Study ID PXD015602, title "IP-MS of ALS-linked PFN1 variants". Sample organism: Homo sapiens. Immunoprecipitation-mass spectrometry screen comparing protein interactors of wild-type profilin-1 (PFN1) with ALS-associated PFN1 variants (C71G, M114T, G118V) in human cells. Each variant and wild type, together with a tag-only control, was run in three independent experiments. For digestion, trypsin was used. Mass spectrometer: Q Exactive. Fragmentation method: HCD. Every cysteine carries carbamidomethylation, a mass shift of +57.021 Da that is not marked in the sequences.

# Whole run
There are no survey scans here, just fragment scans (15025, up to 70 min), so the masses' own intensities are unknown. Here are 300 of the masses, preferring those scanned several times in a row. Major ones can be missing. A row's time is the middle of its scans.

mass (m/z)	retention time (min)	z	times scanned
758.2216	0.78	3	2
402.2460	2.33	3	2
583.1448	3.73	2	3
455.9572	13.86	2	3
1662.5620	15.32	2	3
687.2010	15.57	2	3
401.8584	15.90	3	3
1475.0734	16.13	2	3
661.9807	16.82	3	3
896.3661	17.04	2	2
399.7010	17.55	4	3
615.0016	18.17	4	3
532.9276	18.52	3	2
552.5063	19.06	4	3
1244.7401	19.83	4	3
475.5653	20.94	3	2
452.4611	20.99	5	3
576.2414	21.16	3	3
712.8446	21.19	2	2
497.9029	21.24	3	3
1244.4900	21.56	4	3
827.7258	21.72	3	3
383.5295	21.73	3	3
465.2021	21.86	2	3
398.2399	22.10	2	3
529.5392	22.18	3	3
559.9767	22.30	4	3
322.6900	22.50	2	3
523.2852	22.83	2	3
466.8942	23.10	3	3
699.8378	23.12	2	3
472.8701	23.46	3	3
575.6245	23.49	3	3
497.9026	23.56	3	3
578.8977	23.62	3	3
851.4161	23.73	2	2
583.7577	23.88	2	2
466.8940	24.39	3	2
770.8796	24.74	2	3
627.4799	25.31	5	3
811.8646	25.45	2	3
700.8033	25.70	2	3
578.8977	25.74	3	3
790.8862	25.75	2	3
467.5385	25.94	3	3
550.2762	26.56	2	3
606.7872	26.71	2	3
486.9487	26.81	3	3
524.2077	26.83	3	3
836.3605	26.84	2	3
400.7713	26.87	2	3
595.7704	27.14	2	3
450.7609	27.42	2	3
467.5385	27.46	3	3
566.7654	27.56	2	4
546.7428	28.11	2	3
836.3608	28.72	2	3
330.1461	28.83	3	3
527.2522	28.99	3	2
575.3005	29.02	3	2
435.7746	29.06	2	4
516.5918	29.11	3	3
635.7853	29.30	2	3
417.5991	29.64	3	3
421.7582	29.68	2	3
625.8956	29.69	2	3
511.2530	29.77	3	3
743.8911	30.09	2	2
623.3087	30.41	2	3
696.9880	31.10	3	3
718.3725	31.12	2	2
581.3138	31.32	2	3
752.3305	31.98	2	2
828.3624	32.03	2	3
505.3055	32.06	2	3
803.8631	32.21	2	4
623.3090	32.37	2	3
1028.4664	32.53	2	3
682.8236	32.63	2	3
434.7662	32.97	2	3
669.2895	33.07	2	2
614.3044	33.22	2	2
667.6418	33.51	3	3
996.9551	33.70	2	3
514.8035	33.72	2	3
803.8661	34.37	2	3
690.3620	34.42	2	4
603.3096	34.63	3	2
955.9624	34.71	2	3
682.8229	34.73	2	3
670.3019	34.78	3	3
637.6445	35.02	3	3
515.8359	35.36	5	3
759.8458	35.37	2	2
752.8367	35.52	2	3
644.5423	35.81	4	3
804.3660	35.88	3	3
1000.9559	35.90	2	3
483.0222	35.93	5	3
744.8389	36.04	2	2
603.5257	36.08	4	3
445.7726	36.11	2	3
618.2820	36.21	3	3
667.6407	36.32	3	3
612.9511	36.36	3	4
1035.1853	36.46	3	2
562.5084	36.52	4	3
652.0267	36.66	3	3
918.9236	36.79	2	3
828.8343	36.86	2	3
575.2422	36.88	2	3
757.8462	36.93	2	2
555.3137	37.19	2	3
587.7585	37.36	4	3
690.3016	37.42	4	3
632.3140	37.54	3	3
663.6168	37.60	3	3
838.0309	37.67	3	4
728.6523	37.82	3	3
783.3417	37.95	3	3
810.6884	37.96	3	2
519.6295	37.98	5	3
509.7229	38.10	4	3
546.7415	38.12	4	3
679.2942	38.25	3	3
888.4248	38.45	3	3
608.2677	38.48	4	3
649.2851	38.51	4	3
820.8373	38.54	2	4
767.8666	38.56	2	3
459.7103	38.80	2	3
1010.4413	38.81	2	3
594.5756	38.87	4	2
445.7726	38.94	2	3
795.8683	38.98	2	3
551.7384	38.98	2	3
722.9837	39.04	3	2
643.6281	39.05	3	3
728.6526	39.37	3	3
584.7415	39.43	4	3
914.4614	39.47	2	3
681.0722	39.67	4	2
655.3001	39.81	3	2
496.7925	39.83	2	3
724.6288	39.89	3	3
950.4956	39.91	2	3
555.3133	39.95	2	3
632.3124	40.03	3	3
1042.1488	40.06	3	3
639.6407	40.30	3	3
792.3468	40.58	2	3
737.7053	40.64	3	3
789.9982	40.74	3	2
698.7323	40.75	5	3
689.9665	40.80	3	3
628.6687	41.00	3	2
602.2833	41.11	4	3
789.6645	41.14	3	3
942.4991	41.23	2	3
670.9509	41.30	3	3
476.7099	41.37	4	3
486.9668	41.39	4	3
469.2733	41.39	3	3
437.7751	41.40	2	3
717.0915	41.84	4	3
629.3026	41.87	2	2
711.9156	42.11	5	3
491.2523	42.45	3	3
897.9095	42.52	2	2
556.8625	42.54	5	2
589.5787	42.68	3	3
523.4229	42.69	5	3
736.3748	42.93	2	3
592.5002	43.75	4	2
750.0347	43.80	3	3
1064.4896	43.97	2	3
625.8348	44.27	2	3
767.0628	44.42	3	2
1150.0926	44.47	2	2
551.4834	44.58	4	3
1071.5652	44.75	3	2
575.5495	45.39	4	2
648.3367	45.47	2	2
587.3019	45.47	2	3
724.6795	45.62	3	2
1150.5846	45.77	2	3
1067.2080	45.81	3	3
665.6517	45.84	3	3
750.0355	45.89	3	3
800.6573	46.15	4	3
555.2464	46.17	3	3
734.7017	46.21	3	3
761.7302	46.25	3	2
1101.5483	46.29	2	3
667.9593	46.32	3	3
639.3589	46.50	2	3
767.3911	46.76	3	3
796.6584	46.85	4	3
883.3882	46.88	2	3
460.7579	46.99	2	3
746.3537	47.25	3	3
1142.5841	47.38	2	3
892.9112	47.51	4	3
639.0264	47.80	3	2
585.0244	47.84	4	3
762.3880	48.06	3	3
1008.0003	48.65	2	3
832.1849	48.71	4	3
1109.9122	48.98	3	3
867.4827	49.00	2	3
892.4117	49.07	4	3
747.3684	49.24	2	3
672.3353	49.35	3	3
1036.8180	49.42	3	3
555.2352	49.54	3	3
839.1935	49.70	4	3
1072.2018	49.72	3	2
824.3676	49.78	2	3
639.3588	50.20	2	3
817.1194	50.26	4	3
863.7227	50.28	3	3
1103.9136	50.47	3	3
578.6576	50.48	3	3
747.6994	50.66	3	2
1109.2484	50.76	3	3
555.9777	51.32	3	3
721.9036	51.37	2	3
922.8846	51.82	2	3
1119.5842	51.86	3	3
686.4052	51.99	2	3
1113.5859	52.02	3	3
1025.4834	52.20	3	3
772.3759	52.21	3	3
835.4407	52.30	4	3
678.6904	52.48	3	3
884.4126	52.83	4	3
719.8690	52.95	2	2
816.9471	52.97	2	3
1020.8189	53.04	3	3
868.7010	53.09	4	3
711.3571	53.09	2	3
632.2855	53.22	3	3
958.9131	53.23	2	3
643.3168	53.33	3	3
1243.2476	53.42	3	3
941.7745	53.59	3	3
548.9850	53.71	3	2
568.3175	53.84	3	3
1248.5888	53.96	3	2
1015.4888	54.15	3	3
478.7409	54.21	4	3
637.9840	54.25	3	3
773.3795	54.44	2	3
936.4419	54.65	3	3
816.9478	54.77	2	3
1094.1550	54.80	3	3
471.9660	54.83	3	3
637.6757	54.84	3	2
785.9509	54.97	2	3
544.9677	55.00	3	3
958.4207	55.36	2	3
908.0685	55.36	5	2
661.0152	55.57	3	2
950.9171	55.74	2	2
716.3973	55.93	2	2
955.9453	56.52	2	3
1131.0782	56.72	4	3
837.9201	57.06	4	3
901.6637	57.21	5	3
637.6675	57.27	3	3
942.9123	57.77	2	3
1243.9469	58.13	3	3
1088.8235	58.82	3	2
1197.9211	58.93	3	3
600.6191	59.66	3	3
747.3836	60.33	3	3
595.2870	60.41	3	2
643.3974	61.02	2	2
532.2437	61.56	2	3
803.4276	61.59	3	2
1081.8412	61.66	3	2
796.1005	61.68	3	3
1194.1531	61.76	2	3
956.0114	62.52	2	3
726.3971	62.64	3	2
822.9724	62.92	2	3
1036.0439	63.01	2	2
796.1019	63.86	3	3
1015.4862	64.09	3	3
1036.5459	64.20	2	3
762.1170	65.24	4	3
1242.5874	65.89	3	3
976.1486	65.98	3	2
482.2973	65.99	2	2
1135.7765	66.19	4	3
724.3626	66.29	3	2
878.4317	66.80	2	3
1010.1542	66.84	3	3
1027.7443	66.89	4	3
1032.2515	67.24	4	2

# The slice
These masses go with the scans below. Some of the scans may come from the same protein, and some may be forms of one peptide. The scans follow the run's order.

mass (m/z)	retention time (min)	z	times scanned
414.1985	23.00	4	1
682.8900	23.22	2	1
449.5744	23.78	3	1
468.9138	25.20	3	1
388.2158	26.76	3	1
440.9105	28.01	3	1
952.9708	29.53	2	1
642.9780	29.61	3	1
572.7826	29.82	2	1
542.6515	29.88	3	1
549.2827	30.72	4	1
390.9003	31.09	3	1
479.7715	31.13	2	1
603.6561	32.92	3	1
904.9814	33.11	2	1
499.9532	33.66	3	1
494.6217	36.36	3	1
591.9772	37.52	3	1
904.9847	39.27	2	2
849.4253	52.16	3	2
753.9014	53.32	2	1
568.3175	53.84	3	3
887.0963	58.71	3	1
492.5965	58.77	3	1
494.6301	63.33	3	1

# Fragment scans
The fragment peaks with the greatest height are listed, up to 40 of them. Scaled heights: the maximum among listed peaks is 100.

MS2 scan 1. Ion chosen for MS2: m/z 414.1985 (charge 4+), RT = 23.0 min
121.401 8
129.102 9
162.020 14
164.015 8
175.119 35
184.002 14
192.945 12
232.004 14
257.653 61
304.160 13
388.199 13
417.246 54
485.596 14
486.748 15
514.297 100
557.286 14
Likeliest peptide: DYAAYNVLDDPELR
Confidence: uncertain
Protein: Glutaredoxin-related protein 5, mitochondrial (GLRX5, Q86SX6), if the peptide is right
Fragment ions:
y1: 175.119
y4++: 257.653
y3: 417.246
y4: 514.297

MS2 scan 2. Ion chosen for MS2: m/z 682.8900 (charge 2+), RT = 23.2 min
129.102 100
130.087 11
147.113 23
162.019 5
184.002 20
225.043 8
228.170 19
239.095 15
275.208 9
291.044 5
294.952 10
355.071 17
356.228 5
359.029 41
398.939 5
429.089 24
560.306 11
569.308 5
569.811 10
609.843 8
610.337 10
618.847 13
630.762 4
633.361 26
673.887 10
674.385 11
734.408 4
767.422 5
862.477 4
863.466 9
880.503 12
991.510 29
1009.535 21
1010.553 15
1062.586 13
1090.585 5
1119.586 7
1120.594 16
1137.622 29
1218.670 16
Likeliest peptide: VKQELLEEVKK + a sodium ion in place of a proton (+21.982 Da) (site open)
Confidence: probable
Protein: Vasodilator-stimulated phosphoprotein (VASP, P50552)
Fragment ions:
y1-H2O: 129.102
y1-NH3: 130.087
y1: 147.113
b2: 228.170
y2: 275.208
b3: 356.228
y9-H2O++: 560.306
y9++: 569.308
b10++: 609.843
y10++: 633.361
precursor-H2O++: 673.887
precursor-NH3++: 674.385
y6: 767.422
b7: 862.477
y7: 880.503
b8: 991.510
y8: 1009.535
a9: 1062.586
b9: 1090.585
y9-H2O: 1119.586
y9-NH3: 1120.594
y9: 1137.622
b10: 1218.670

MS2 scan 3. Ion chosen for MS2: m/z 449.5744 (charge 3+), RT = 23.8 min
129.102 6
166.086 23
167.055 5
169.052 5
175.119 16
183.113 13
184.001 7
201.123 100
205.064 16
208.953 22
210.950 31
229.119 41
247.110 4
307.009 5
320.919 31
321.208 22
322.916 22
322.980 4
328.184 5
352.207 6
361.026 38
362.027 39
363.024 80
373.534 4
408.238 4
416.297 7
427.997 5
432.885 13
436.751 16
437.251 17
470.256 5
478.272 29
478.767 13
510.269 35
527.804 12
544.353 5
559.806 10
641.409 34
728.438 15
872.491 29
Likeliest peptide: DLVM[Oxidation]GSSPQLKR
Confidence: secure
Protein: Ankyrin repeat domain-containing protein SOWAHC (SOWAHC, Q53LP3)
Fragment ions:
y1: 175.119
a2: 201.123
int. M[Oxidation]G: 205.064
b2: 229.119
int. VM[Oxidation]: 247.110
y5++: 321.208
b3: 328.184
y10+++: 373.534
y7++: 408.238
y3: 416.297
y8++: 436.751
y8++ 13C: 437.251
y9-CH4SO++: 478.272
y9++: 510.269
y10-CH4SO++: 527.804
y4: 544.353
y10++: 559.806
y5: 641.409
y6: 728.438
y8: 872.491

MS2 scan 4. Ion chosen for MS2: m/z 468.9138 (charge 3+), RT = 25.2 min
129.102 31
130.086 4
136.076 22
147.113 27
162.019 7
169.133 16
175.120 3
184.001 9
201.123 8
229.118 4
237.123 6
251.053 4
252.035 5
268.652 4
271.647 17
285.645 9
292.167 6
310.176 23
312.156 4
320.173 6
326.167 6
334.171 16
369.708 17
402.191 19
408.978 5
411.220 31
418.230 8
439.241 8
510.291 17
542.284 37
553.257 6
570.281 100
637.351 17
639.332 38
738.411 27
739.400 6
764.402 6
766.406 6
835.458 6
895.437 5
Likeliest peptide: MNRPAPVEVTYK
Confidence: secure
Protein: Protein tyrosine phosphatase type IVA 1 (PTP4A1, Q93096)
Fragment ions:
y1-H2O: 129.102
y1-NH3: 130.086
immonium Y: 136.076
y1: 147.113
int. VT: 201.123
int. VE: 229.118
b5++: 285.645
y2-H2O: 292.167
y2: 310.176
y5++: 320.173
b6++: 334.171
y6++: 369.708
b3: 402.191
y3: 411.220
y7++: 418.230
int. NRPA: 439.241
y4: 510.291
a5: 542.284
b5-NH3: 553.257
b5: 570.281
y11++: 637.351
y5: 639.332
y6: 738.411
b7: 766.406
y7: 835.458
b8: 895.437

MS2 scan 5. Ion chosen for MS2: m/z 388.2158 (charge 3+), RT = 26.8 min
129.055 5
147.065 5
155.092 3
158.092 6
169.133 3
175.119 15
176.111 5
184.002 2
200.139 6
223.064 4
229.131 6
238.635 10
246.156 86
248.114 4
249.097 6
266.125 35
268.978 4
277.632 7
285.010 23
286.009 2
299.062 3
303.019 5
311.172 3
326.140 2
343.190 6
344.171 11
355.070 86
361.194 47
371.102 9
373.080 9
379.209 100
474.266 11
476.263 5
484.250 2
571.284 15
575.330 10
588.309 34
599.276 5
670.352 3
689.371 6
Likeliest peptide: HQLPVNIDAR
Confidence: secure
Protein: Ankyrin repeat domain-containing protein SOWAHC (SOWAHC, Q53LP3)
Fragment ions:
y1-NH3: 158.092
y1: 175.119
y2-NH3: 229.131
b4++: 238.635
y2: 246.156
b2-H2O: 248.114
b2-NH3: 249.097
b2: 266.125
int. PVN: 311.172
b3-H2O: 361.194
b3: 379.209
y4: 474.266
b4: 476.263
y5-NH3: 571.284
b5: 575.330
y5: 588.309
y6-NH3: 670.352
b6: 689.371

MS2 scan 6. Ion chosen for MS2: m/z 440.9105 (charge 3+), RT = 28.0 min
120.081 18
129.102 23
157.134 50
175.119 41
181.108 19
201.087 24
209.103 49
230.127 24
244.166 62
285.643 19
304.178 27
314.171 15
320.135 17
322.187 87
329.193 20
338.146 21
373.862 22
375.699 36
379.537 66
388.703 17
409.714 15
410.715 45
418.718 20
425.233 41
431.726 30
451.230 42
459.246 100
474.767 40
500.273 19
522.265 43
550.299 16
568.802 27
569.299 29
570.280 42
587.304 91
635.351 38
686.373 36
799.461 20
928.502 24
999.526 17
Likeliest peptide: ALHAELVQHFR
Confidence: secure
Protein: Ankyrin repeat domain-containing protein SOWAHC (SOWAHC, Q53LP3)
Fragment ions:
immonium F: 120.081
a2: 157.134
y1: 175.119
int. HA-CO: 181.108
int. AE: 201.087
int. HA: 209.103
y3++: 230.127
y4-NH3++: 285.643
b3-H2O: 304.178
int. AEL: 314.171
int. HAE-H2O: 320.135
b3: 322.187
int. HAE: 338.146
y9+++: 379.537
int. LHAE: 451.230
y3: 459.246
b9++: 500.273
b5: 522.265
y9++: 568.802
y9++ 13C: 569.299
y4-NH3: 570.280
y4: 587.304
b6: 635.351
y5: 686.373
y6: 799.461
y7: 928.502

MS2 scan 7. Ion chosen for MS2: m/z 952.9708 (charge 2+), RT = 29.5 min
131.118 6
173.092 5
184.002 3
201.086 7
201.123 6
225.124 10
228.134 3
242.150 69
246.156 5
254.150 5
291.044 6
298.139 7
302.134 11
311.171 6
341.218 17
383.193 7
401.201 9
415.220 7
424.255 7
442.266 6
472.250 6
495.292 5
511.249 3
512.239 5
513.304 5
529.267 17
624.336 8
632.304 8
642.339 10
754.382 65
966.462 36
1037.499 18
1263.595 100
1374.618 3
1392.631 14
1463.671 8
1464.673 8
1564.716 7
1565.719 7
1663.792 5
Likeliest peptide: IQVTAEPEAPDGPAGPEAR
Confidence: secure
Protein: Ankyrin repeat domain-containing protein SOWAHC (SOWAHC, Q53LP3)
Fragment ions:
int. TA: 173.092
int. AE: 201.086
int. VT: 201.123
b2-NH3: 225.124
int. QV: 228.134
b2: 242.150
y2: 246.156
int. AEP: 298.139
int. TAE: 302.134
b3: 341.218
int. VTAE: 401.201
b4-H2O: 424.255
b4: 442.266
y4: 472.250
b5-H2O: 495.292
y5-NH3: 512.239
b5: 513.304
y5: 529.267
b6-H2O: 624.336
y13++: 632.304
b6: 642.339
y8: 754.382
y10: 966.462
y11: 1037.499
y13: 1263.595
y14-H2O: 1374.618
y14: 1392.631
y15: 1463.671
y15 13C: 1464.673
y16: 1564.716
y16 13C: 1565.719
y17: 1663.792

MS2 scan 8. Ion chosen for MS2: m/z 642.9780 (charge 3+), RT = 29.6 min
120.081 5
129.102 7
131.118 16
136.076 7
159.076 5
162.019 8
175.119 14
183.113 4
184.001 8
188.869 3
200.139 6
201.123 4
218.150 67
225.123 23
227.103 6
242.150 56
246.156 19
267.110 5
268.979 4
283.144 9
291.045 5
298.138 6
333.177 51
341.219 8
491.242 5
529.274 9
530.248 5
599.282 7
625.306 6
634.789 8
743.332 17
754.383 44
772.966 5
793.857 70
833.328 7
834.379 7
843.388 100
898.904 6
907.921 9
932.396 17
Likeliest peptide: IQVTAEPEAPDGPAGPEAR plus a sodium ion in place of a proton (+21.982 Da), site not determined
Confidence: uncertain
Protein: Ankyrin repeat domain-containing protein SOWAHC (SOWAHC, Q53LP3), if the peptide is right
Fragment ions:
y1: 175.119
int. VT-H2O: 183.113
int. VT: 201.123
b2-NH3: 225.123
int. EP: 227.103
b2: 242.150
y2: 246.156
int. AEP: 298.138
b3: 341.219
y5: 529.274
y11++: 530.248
y15++: 743.332
y8: 754.383
y16++: 793.857
y17-H2O++: 834.379
y17++: 843.388
y18-NH3++: 898.904

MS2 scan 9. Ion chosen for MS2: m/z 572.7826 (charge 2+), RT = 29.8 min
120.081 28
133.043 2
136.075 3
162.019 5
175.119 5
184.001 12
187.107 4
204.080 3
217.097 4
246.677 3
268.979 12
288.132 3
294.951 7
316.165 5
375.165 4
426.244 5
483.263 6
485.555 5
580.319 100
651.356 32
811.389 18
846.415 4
Likeliest peptide: VSFCAPGPPGR
Confidence: secure
Protein: Ribonucleoprotein PTB-binding 1 (RAVER1, Q8IY67)
Fragment ions:
immonium F: 120.081
immonium C(cam): 133.043
y1: 175.119
b2: 187.107
b3-H2O: 316.165
y4: 426.244
y5: 483.263
y6: 580.319
y7: 651.356
y8: 811.389

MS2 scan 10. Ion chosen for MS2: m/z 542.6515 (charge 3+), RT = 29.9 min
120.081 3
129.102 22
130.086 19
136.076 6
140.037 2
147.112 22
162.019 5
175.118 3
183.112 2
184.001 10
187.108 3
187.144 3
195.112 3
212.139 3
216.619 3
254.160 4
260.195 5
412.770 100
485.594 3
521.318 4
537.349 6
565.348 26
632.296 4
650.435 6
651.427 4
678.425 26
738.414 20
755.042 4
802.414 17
Likeliest peptide: KM[Oxidation]QGILDPRPTIIK
Confidence: probable
Protein: Gephyrin (GPHN, Q9NQX3)
Fragment ions:
y1-H2O: 129.102
y1-NH3: 130.086
y1: 147.112
y3++: 187.144
b2-CH4SO: 212.139
int. PR: 254.160
y2: 260.195
y7++: 412.770
precursor-CH4SO+++: 521.318
int. PRPTI: 565.348
int. PRPTII: 678.425
b7-CH4SO: 738.414
b7: 802.414

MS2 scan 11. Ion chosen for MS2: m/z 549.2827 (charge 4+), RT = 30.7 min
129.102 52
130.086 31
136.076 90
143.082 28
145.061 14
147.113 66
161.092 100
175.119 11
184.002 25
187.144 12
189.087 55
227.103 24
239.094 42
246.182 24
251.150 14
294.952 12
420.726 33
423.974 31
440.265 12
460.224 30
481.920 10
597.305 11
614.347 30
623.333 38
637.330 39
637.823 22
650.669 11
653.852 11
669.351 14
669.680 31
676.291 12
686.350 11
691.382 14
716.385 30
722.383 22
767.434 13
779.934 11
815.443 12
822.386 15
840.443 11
Likeliest peptide: TSGGYTALHLAAM[Oxidation]HGHVEVVK
Confidence: probable
Protein: Ankyrin repeat domain-containing protein SOWAHC (SOWAHC, Q53LP3)
Fragment ions:
y1-H2O: 129.102
y1-NH3: 130.086
immonium Y: 136.076
int. AA: 143.082
int. SG: 145.061
y1: 147.113
a2: 161.092
b2: 189.087
y2: 246.182
int. LH: 251.150
y13+++: 481.920
y11++: 597.305
y12++: 653.852
y19+++: 669.351
y19+++ 13C: 669.680
y13++: 722.383
y7: 767.434

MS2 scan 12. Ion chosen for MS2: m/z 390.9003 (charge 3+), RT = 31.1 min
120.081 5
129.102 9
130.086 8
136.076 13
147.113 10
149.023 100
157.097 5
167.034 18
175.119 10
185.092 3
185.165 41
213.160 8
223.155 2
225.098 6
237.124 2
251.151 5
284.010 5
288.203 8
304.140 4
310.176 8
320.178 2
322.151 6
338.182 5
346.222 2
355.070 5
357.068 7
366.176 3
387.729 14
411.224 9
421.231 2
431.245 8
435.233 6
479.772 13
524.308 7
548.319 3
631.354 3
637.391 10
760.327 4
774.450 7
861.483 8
Likeliest peptide: VLPSHLITYK
Confidence: secure
Protein: Ankyrin repeat domain-containing protein SOWAHC (SOWAHC, Q53LP3)
Fragment ions:
y1-H2O: 129.102
y1-NH3: 130.086
immonium Y: 136.076
y1: 147.113
int. PS-CO: 157.097
int. PS: 185.092
a2: 185.165
b2: 213.160
int. HL-CO: 223.155
int. SH: 225.098
int. HL: 251.151
int. PSH-H2O: 304.140
y2: 310.176
int. PSH: 322.151
int. SHL: 338.182
y6++: 387.729
y3: 411.224
y7++: 431.245
int. LPSH: 435.233
y8++: 479.772
y4: 524.308
int. PSHLI: 548.319
y5: 637.391
y6: 774.450
y7: 861.483

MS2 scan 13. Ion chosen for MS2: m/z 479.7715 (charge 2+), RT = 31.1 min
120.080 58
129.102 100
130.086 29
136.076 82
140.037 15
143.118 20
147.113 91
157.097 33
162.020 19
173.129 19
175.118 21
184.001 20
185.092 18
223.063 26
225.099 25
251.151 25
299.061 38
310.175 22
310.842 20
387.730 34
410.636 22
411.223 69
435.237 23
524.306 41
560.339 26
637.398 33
Against scan 12, this peptide measures about 212.15 Da lighter. The peaks in common include that scan's y1, y2, y3, y4, y5 and y6++.
Likeliest peptide: PSHLITYK
Confidence: secure
Protein: Ankyrin repeat domain-containing protein SOWAHC (SOWAHC, Q53LP3)
Fragment ions:
y1-H2O: 129.102
y1-NH3: 130.086
immonium Y: 136.076
y1: 147.113
a2: 157.097
b2: 185.092
int. SH: 225.099
int. HL: 251.151
y2: 310.175
y6++: 387.730
y3: 411.223
b4: 435.237
y4: 524.306
y5: 637.398

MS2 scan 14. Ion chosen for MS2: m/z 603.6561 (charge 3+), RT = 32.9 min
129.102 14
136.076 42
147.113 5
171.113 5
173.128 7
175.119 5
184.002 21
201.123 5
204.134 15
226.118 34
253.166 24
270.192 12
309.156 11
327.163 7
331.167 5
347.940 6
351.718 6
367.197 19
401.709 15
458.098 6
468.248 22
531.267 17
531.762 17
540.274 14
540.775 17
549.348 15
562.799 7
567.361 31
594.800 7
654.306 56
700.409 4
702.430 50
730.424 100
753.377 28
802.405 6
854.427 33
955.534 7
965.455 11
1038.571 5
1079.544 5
Likeliest peptide: LRPLSYPQTVGETYGK
Confidence: secure
Protein: Isoform B of Ras-related C3 botulinum toxin substrate 1 (RAC1, P63000-2)
Fragment ions:
y1-H2O: 129.102
immonium Y: 136.076
y1: 147.113
int. LS-CO: 173.128
b3-H2O++: 175.119
int. LS: 201.123
y2: 204.134
int. PQ: 226.118
b2-NH3: 253.166
b2: 270.192
int. PQT-H2O: 309.156
int. PQT: 327.163
y3: 367.197
y4: 468.248
y10-H2O++: 531.267
y10-NH3++: 531.762
y10++: 540.274
y10++ 13C: 540.775
b5-H2O: 549.348
b5: 567.361
y6: 654.306
a6: 702.430
b6: 730.424
y7: 753.377
y8: 854.427
b8: 955.534
y9-NH3: 965.455
b9-H2O: 1038.571
y10: 1079.544

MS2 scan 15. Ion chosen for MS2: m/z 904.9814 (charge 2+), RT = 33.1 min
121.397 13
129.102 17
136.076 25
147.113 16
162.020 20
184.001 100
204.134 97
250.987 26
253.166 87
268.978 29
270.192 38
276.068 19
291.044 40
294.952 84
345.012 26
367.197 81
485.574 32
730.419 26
Same neutral mass as scan 14, at another charge and at about the same time. Shared peaks include scan 14's b2, b6, y1, y2 and y3.
Likeliest peptide: LRPLSYPQTVGETYGK
Confidence: probable
Protein: Isoform B of Ras-related C3 botulinum toxin substrate 1 (RAC1, P63000-2)
Fragment ions:
y1-H2O: 129.102
immonium Y: 136.076
y1: 147.113
y2: 204.134
b2-NH3: 253.166
b2: 270.192
y3: 367.197
b6: 730.419

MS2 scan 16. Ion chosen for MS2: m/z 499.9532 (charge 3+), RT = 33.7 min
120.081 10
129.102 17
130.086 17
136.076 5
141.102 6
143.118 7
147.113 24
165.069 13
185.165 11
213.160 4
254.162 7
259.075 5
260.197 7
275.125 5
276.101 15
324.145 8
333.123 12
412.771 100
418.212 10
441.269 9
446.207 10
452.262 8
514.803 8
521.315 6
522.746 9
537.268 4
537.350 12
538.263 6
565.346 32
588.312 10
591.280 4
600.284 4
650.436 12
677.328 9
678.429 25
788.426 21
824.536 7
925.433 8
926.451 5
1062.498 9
Compared with scan 10, the neutral mass is about 128.09 Da lighter. Recurring here: that scan's y1, y2 and y7++.
Likeliest peptide: M[Oxidation]QGILDPRPTIIK
Confidence: secure
Protein: Gephyrin (GPHN, Q9NQX3)
Fragment ions:
y1-H2O: 129.102
y1-NH3: 130.086
y1: 147.113
b2-NH3: 259.075
y2: 260.197
b2: 276.101
b3: 333.123
y7++: 412.771
a4: 418.212
b4: 446.207
int. PRPT: 452.262
int. PRPTI: 565.346
int. PRPTII: 678.429
y7: 824.536

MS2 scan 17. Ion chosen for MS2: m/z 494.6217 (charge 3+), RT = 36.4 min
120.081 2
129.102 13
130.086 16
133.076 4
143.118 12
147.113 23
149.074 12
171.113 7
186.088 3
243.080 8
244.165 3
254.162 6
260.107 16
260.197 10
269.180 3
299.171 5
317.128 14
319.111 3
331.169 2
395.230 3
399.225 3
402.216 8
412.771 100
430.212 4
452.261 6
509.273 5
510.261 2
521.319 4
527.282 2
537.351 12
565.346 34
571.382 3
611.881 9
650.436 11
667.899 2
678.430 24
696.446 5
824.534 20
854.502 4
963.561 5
Against scan 16, this peptide measures about 15.99 Da lighter. The peaks in common include that scan's y1, y2, y7 and y7++. Shifted by that mass: that scan's b2 to 260.107, b3 to 317.128, b4 to 430.212.
Likeliest peptide: MQGILDPRPTIIK
Confidence: secure
Protein: Gephyrin (GPHN, Q9NQX3)
Fragment ions:
y1-H2O: 129.102
y1-NH3: 130.086
int. GI-CO: 143.118
y1: 147.113
int. GI: 171.113
int. QG: 186.088
b2-NH3: 243.080
int. PR: 254.162
b2: 260.107
y2: 260.197
int. QGI: 299.171
b3: 317.128
int. GILD: 399.225
a4: 402.216
y7++: 412.771
b4: 430.212
int. PRPT: 452.261
int. PRPTI: 565.346
y5: 571.382
y11++: 611.881
int. PRPTII: 678.430
y7: 824.534

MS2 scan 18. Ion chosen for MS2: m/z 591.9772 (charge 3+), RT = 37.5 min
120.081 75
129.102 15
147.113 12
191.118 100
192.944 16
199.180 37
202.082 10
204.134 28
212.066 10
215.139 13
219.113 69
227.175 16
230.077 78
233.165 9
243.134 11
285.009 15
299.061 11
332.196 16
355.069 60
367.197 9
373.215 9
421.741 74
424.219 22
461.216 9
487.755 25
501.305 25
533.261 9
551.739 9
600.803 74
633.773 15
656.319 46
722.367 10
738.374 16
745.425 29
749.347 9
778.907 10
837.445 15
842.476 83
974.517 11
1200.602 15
Likeliest peptide: AFLIEPEHVNTVGYGK
Confidence: secure
Protein: Deubiquitinating protein VCPIP1 (VCPIP1, Q96JH7)
Fragment ions:
immonium F: 120.081
y1-H2O: 129.102
y1: 147.113
a2: 191.118
int. LI-CO: 199.180
y2: 204.134
int. IE-CO: 215.139
b2: 219.113
int. LI: 227.175
int. IE: 243.134
b3: 332.196
y3: 367.197
y4: 424.219
y9++: 487.755
y11++: 600.803
y12-H2O++: 656.319
y7: 738.374
y8: 837.445
y11: 1200.602

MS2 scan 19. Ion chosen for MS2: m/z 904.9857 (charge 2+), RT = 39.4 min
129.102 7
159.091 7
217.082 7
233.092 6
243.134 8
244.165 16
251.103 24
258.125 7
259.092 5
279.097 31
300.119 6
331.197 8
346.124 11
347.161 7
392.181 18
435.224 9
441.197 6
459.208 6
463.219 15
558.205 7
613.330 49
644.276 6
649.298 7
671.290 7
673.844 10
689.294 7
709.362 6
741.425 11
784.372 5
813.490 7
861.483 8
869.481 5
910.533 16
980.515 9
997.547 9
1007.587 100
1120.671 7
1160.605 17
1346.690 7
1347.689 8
Likeliest peptide: ETSEELLPPPVQTQIK
Confidence: probable
Protein: NADH dehydrogenase [ubiquinone] 1 alpha subcomplex assembly factor 2 (NDUFAF2, Q8N183)
Fragment ions:
y1-H2O: 129.102
b3-H2O: 300.119
int. SEE: 346.124
int. SEEL: 459.208
b5-H2O: 558.205
b6-H2O: 671.290
b6: 689.294
b7-H2O: 784.372
y8: 910.533
y9: 1007.587
y10: 1120.671

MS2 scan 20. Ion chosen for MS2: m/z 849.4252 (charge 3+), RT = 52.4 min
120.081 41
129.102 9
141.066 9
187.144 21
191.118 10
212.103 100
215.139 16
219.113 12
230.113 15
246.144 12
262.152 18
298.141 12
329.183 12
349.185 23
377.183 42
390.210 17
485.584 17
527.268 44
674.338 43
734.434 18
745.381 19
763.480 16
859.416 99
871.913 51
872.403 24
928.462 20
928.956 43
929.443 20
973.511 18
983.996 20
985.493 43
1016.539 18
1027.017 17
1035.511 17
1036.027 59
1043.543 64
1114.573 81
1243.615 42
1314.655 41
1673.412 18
Likeliest peptide: GTAFVTLLN[Deamidated]GEQAEAAINAFHQSR
Confidence: favoured
Protein: Ribonucleoprotein PTB-binding 1 (RAVER1, Q8IY67), if the peptide is right
Fragment ions:
immonium F: 120.081
b2-H2O: 141.066
int. TL-CO: 187.144
int. AF-CO: 191.118
b3-H2O: 212.103
int. TL: 215.139
int. AF: 219.113
b3: 230.113
y2: 262.152
a4: 349.185
b4: 377.183
y3: 390.210
y4: 527.268
y5: 674.338
y6: 745.381
y7: 859.416
y16++: 872.403
y17++: 928.956
y18++: 985.493
y19-H2O++: 1027.017
y19++: 1036.027
y9: 1043.543
y10: 1114.573
y11: 1243.615
y12: 1314.655

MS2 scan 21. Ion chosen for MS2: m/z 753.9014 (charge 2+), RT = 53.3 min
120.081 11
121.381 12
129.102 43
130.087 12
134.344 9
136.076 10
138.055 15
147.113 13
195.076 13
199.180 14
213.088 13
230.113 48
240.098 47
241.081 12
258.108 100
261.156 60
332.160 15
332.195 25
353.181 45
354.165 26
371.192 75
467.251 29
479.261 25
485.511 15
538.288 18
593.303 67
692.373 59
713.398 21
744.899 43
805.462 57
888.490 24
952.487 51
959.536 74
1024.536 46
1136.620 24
Likeliest peptide: QELLAM[Oxidation]LVNFANK
Confidence: secure
Protein: Ankyrin repeat domain-containing protein SOWAHC (SOWAHC, Q53LP3)
Fragment ions:
immonium F: 120.081
y1-H2O: 129.102
y1-NH3: 130.087
y1: 147.113
a2: 230.113
b2-H2O: 240.098
b2-NH3: 241.081
b2: 258.108
y2: 261.156
y3: 332.195
b3-H2O: 353.181
b3-NH3: 354.165
b3: 371.192
b4-NH3: 467.251
y4: 479.261
b5-NH3: 538.288
y5: 593.303
y6: 692.373
precursor-H2O++: 744.899
y7: 805.462
y8-CH4SO: 888.490
y8: 952.487
y9-CH4SO: 959.536
y10: 1136.620

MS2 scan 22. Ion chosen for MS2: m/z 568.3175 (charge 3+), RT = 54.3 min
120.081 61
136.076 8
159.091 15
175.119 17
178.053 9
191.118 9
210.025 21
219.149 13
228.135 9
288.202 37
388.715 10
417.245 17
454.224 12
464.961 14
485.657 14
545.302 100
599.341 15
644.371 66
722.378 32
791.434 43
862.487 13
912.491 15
Likeliest peptide: VKEEIIEAFVQELR
Confidence: secure
Protein: Vasodilator-stimulated phosphoprotein (VASP, P50552)
Fragment ions:
immonium F: 120.081
y1: 175.119
int. VQ: 228.135
y2: 288.202
y3: 417.245
y4: 545.302
b5: 599.341
y5: 644.371
y6: 791.434

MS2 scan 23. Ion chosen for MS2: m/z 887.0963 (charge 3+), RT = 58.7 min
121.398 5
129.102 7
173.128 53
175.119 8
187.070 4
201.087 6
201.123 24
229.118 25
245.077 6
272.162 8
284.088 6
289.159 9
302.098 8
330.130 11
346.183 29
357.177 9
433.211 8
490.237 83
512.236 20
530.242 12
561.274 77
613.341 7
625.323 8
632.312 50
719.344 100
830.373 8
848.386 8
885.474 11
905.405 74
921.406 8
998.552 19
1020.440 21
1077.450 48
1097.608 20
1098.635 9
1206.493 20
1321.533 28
Likeliest peptide: SIAEEIKNLVGALDEGDGESAAGSGGGR
Confidence: secure
Protein: Ankyrin repeat domain-containing protein SOWAHC (SOWAHC, Q53LP3)
Fragment ions:
a2: 173.128
y1: 175.119
int. EG: 187.070
int. AE: 201.087
b2: 201.123
int. LD: 229.118
int. DE: 245.077
b3: 272.162
int. DEG-H2O: 284.088
y3: 289.159
int. DEG: 302.098
int. AEE: 330.130
y4: 346.183
int. GALD: 357.177
y5: 433.211
y6: 490.237
b5-H2O: 512.236
b5: 530.242
y7: 561.274
b12++: 613.341
b6-H2O: 625.323
y8: 632.312
y9: 719.344
y10-H2O: 830.373
y10: 848.386
b8: 885.474
y11: 905.405
b9: 998.552
y12: 1020.440
y13: 1077.450
b10: 1097.608
y14: 1206.493
y15: 1321.533

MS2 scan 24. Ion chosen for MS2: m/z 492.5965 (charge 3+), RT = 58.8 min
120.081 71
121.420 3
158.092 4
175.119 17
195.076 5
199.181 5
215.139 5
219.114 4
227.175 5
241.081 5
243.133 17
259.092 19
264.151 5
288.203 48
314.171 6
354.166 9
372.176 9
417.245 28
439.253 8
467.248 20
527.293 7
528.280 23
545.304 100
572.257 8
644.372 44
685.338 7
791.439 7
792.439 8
Compared with scan 22, this peptide measures about 227.16 Da lighter. Shared peaks include scan 22's y1, y2, y3, y4, y5 and y6. Moved by the same mass: scan 22's b5 to 372.176 (b3 here).
Likeliest peptide: EEIIEAFVQELR
Confidence: secure
Protein: Vasodilator-stimulated phosphoprotein (VASP, P50552)
Fragment ions:
immonium F: 120.081
y1-NH3: 158.092
y1: 175.119
int. II-CO: 199.181
int. EI-CO: 215.139
int. AF: 219.114
int. II: 227.175
b2-H2O: 241.081
int. EI: 243.133
b2: 259.092
y4-H2O++: 264.151
y2: 288.203
int. IEA: 314.171
b3-H2O: 354.166
b3: 372.176
y3: 417.245
b4-H2O: 467.248
y4-H2O: 527.293
y4-NH3: 528.280
y4: 545.304
y5: 644.372
b6: 685.338
y6: 791.439

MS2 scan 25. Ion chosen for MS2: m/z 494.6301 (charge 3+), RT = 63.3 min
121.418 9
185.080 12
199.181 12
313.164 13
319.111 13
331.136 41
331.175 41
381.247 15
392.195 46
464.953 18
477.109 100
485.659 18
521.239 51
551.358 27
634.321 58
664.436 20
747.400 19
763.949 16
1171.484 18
Likeliest peptide: APVLVALALIEGGMK
Confidence: secure
Protein: Protein tyrosine phosphatase type IVA 1 (PTP4A1, Q93096)
Fragment ions:
b4: 381.247
y4: 392.195
y5: 521.239
b6: 551.358
y6: 634.321
b7: 664.436
y7: 747.400

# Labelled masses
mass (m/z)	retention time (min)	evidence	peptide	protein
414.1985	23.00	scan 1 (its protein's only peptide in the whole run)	DYAAYNVLDDPELR (uncertain)	GLRX5, if the peptide is right (rests on one peptide)
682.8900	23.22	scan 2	VKQELLEEVKK, carrying a sodium ion in place of a proton (+21.982 Da) at an undetermined site	VASP
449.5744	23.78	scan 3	DLVM[Oxidation]GSSPQLKR	SOWAHC
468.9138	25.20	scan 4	MNRPAPVEVTYK	PTP4A1
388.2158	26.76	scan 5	HQLPVNIDAR	SOWAHC
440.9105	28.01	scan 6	ALHAELVQHFR	SOWAHC
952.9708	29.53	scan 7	IQVTAEPEAPDGPAGPEAR	SOWAHC
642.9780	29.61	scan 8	IQVTAEPEAPDGPAGPEAR and a sodium ion in place of a proton (+21.982 Da), position not fixed by the fragments (only a guess)	SOWAHC, if the peptide is right
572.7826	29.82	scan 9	VSFCAPGPPGR	RAVER1
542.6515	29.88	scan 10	KM[Oxidation]QGILDPRPTIIK	GPHN
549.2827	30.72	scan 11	TSGGYTALHLAAM[Oxidation]HGHVEVVK	SOWAHC
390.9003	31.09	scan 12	VLPSHLITYK	SOWAHC
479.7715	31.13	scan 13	PSHLITYK	SOWAHC
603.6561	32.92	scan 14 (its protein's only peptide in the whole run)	LRPLSYPQTVGETYGK	RAC1 (rests on one peptide)
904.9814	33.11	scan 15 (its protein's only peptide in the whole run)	LRPLSYPQTVGETYGK	RAC1 (rests on one peptide)
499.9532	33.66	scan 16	M[Oxidation]QGILDPRPTIIK	GPHN
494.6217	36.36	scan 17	MQGILDPRPTIIK	GPHN
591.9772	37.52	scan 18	AFLIEPEHVNTVGYGK	VCPIP1
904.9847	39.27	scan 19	ETSEELLPPPVQTQIK	NDUFAF2
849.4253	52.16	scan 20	GTAFVTLLN[Deamidated]GEQAEAAINAFHQSR (uncertain)	RAVER1, if the peptide is right
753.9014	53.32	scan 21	QELLAM[Oxidation]LVNFANK	SOWAHC
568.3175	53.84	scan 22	VKEEIIEAFVQELR	VASP
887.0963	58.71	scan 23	SIAEEIKNLVGALDEGDGESAAGSGGGR	SOWAHC
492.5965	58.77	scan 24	EEIIEAFVQELR	VASP
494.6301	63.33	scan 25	APVLVALALIEGGMK	PTP4A1

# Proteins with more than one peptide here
- Scans 2, 22 and 24: 3 peptides of Vasodilator-stimulated phosphoprotein (VASP, P50552). These scans cover residues 347-357 and 362-375 of its 380 residues.
- Scans 3, 5, 6, 7, 11, 12, 13, 21 and 23: 9 peptides of Ankyrin repeat domain-containing protein SOWAHC (SOWAHC, Q53LP3). These scans cover residues 29-39, 97-115, 207-218, 315-358, 385-412 and 418-427 of its 525 residues. Scan 8 may belong here too.
- Scans 4 and 25: 2 peptides of Protein tyrosine phosphatase type IVA 1 (PTP4A1, Q93096). These scans cover residues 4-15 and 111-125 of its 173 residues.
- Scans 10, 16 and 17: 2 peptides of Gephyrin (GPHN, Q9NQX3). These scans cover residues 645-658 of its 736 residues.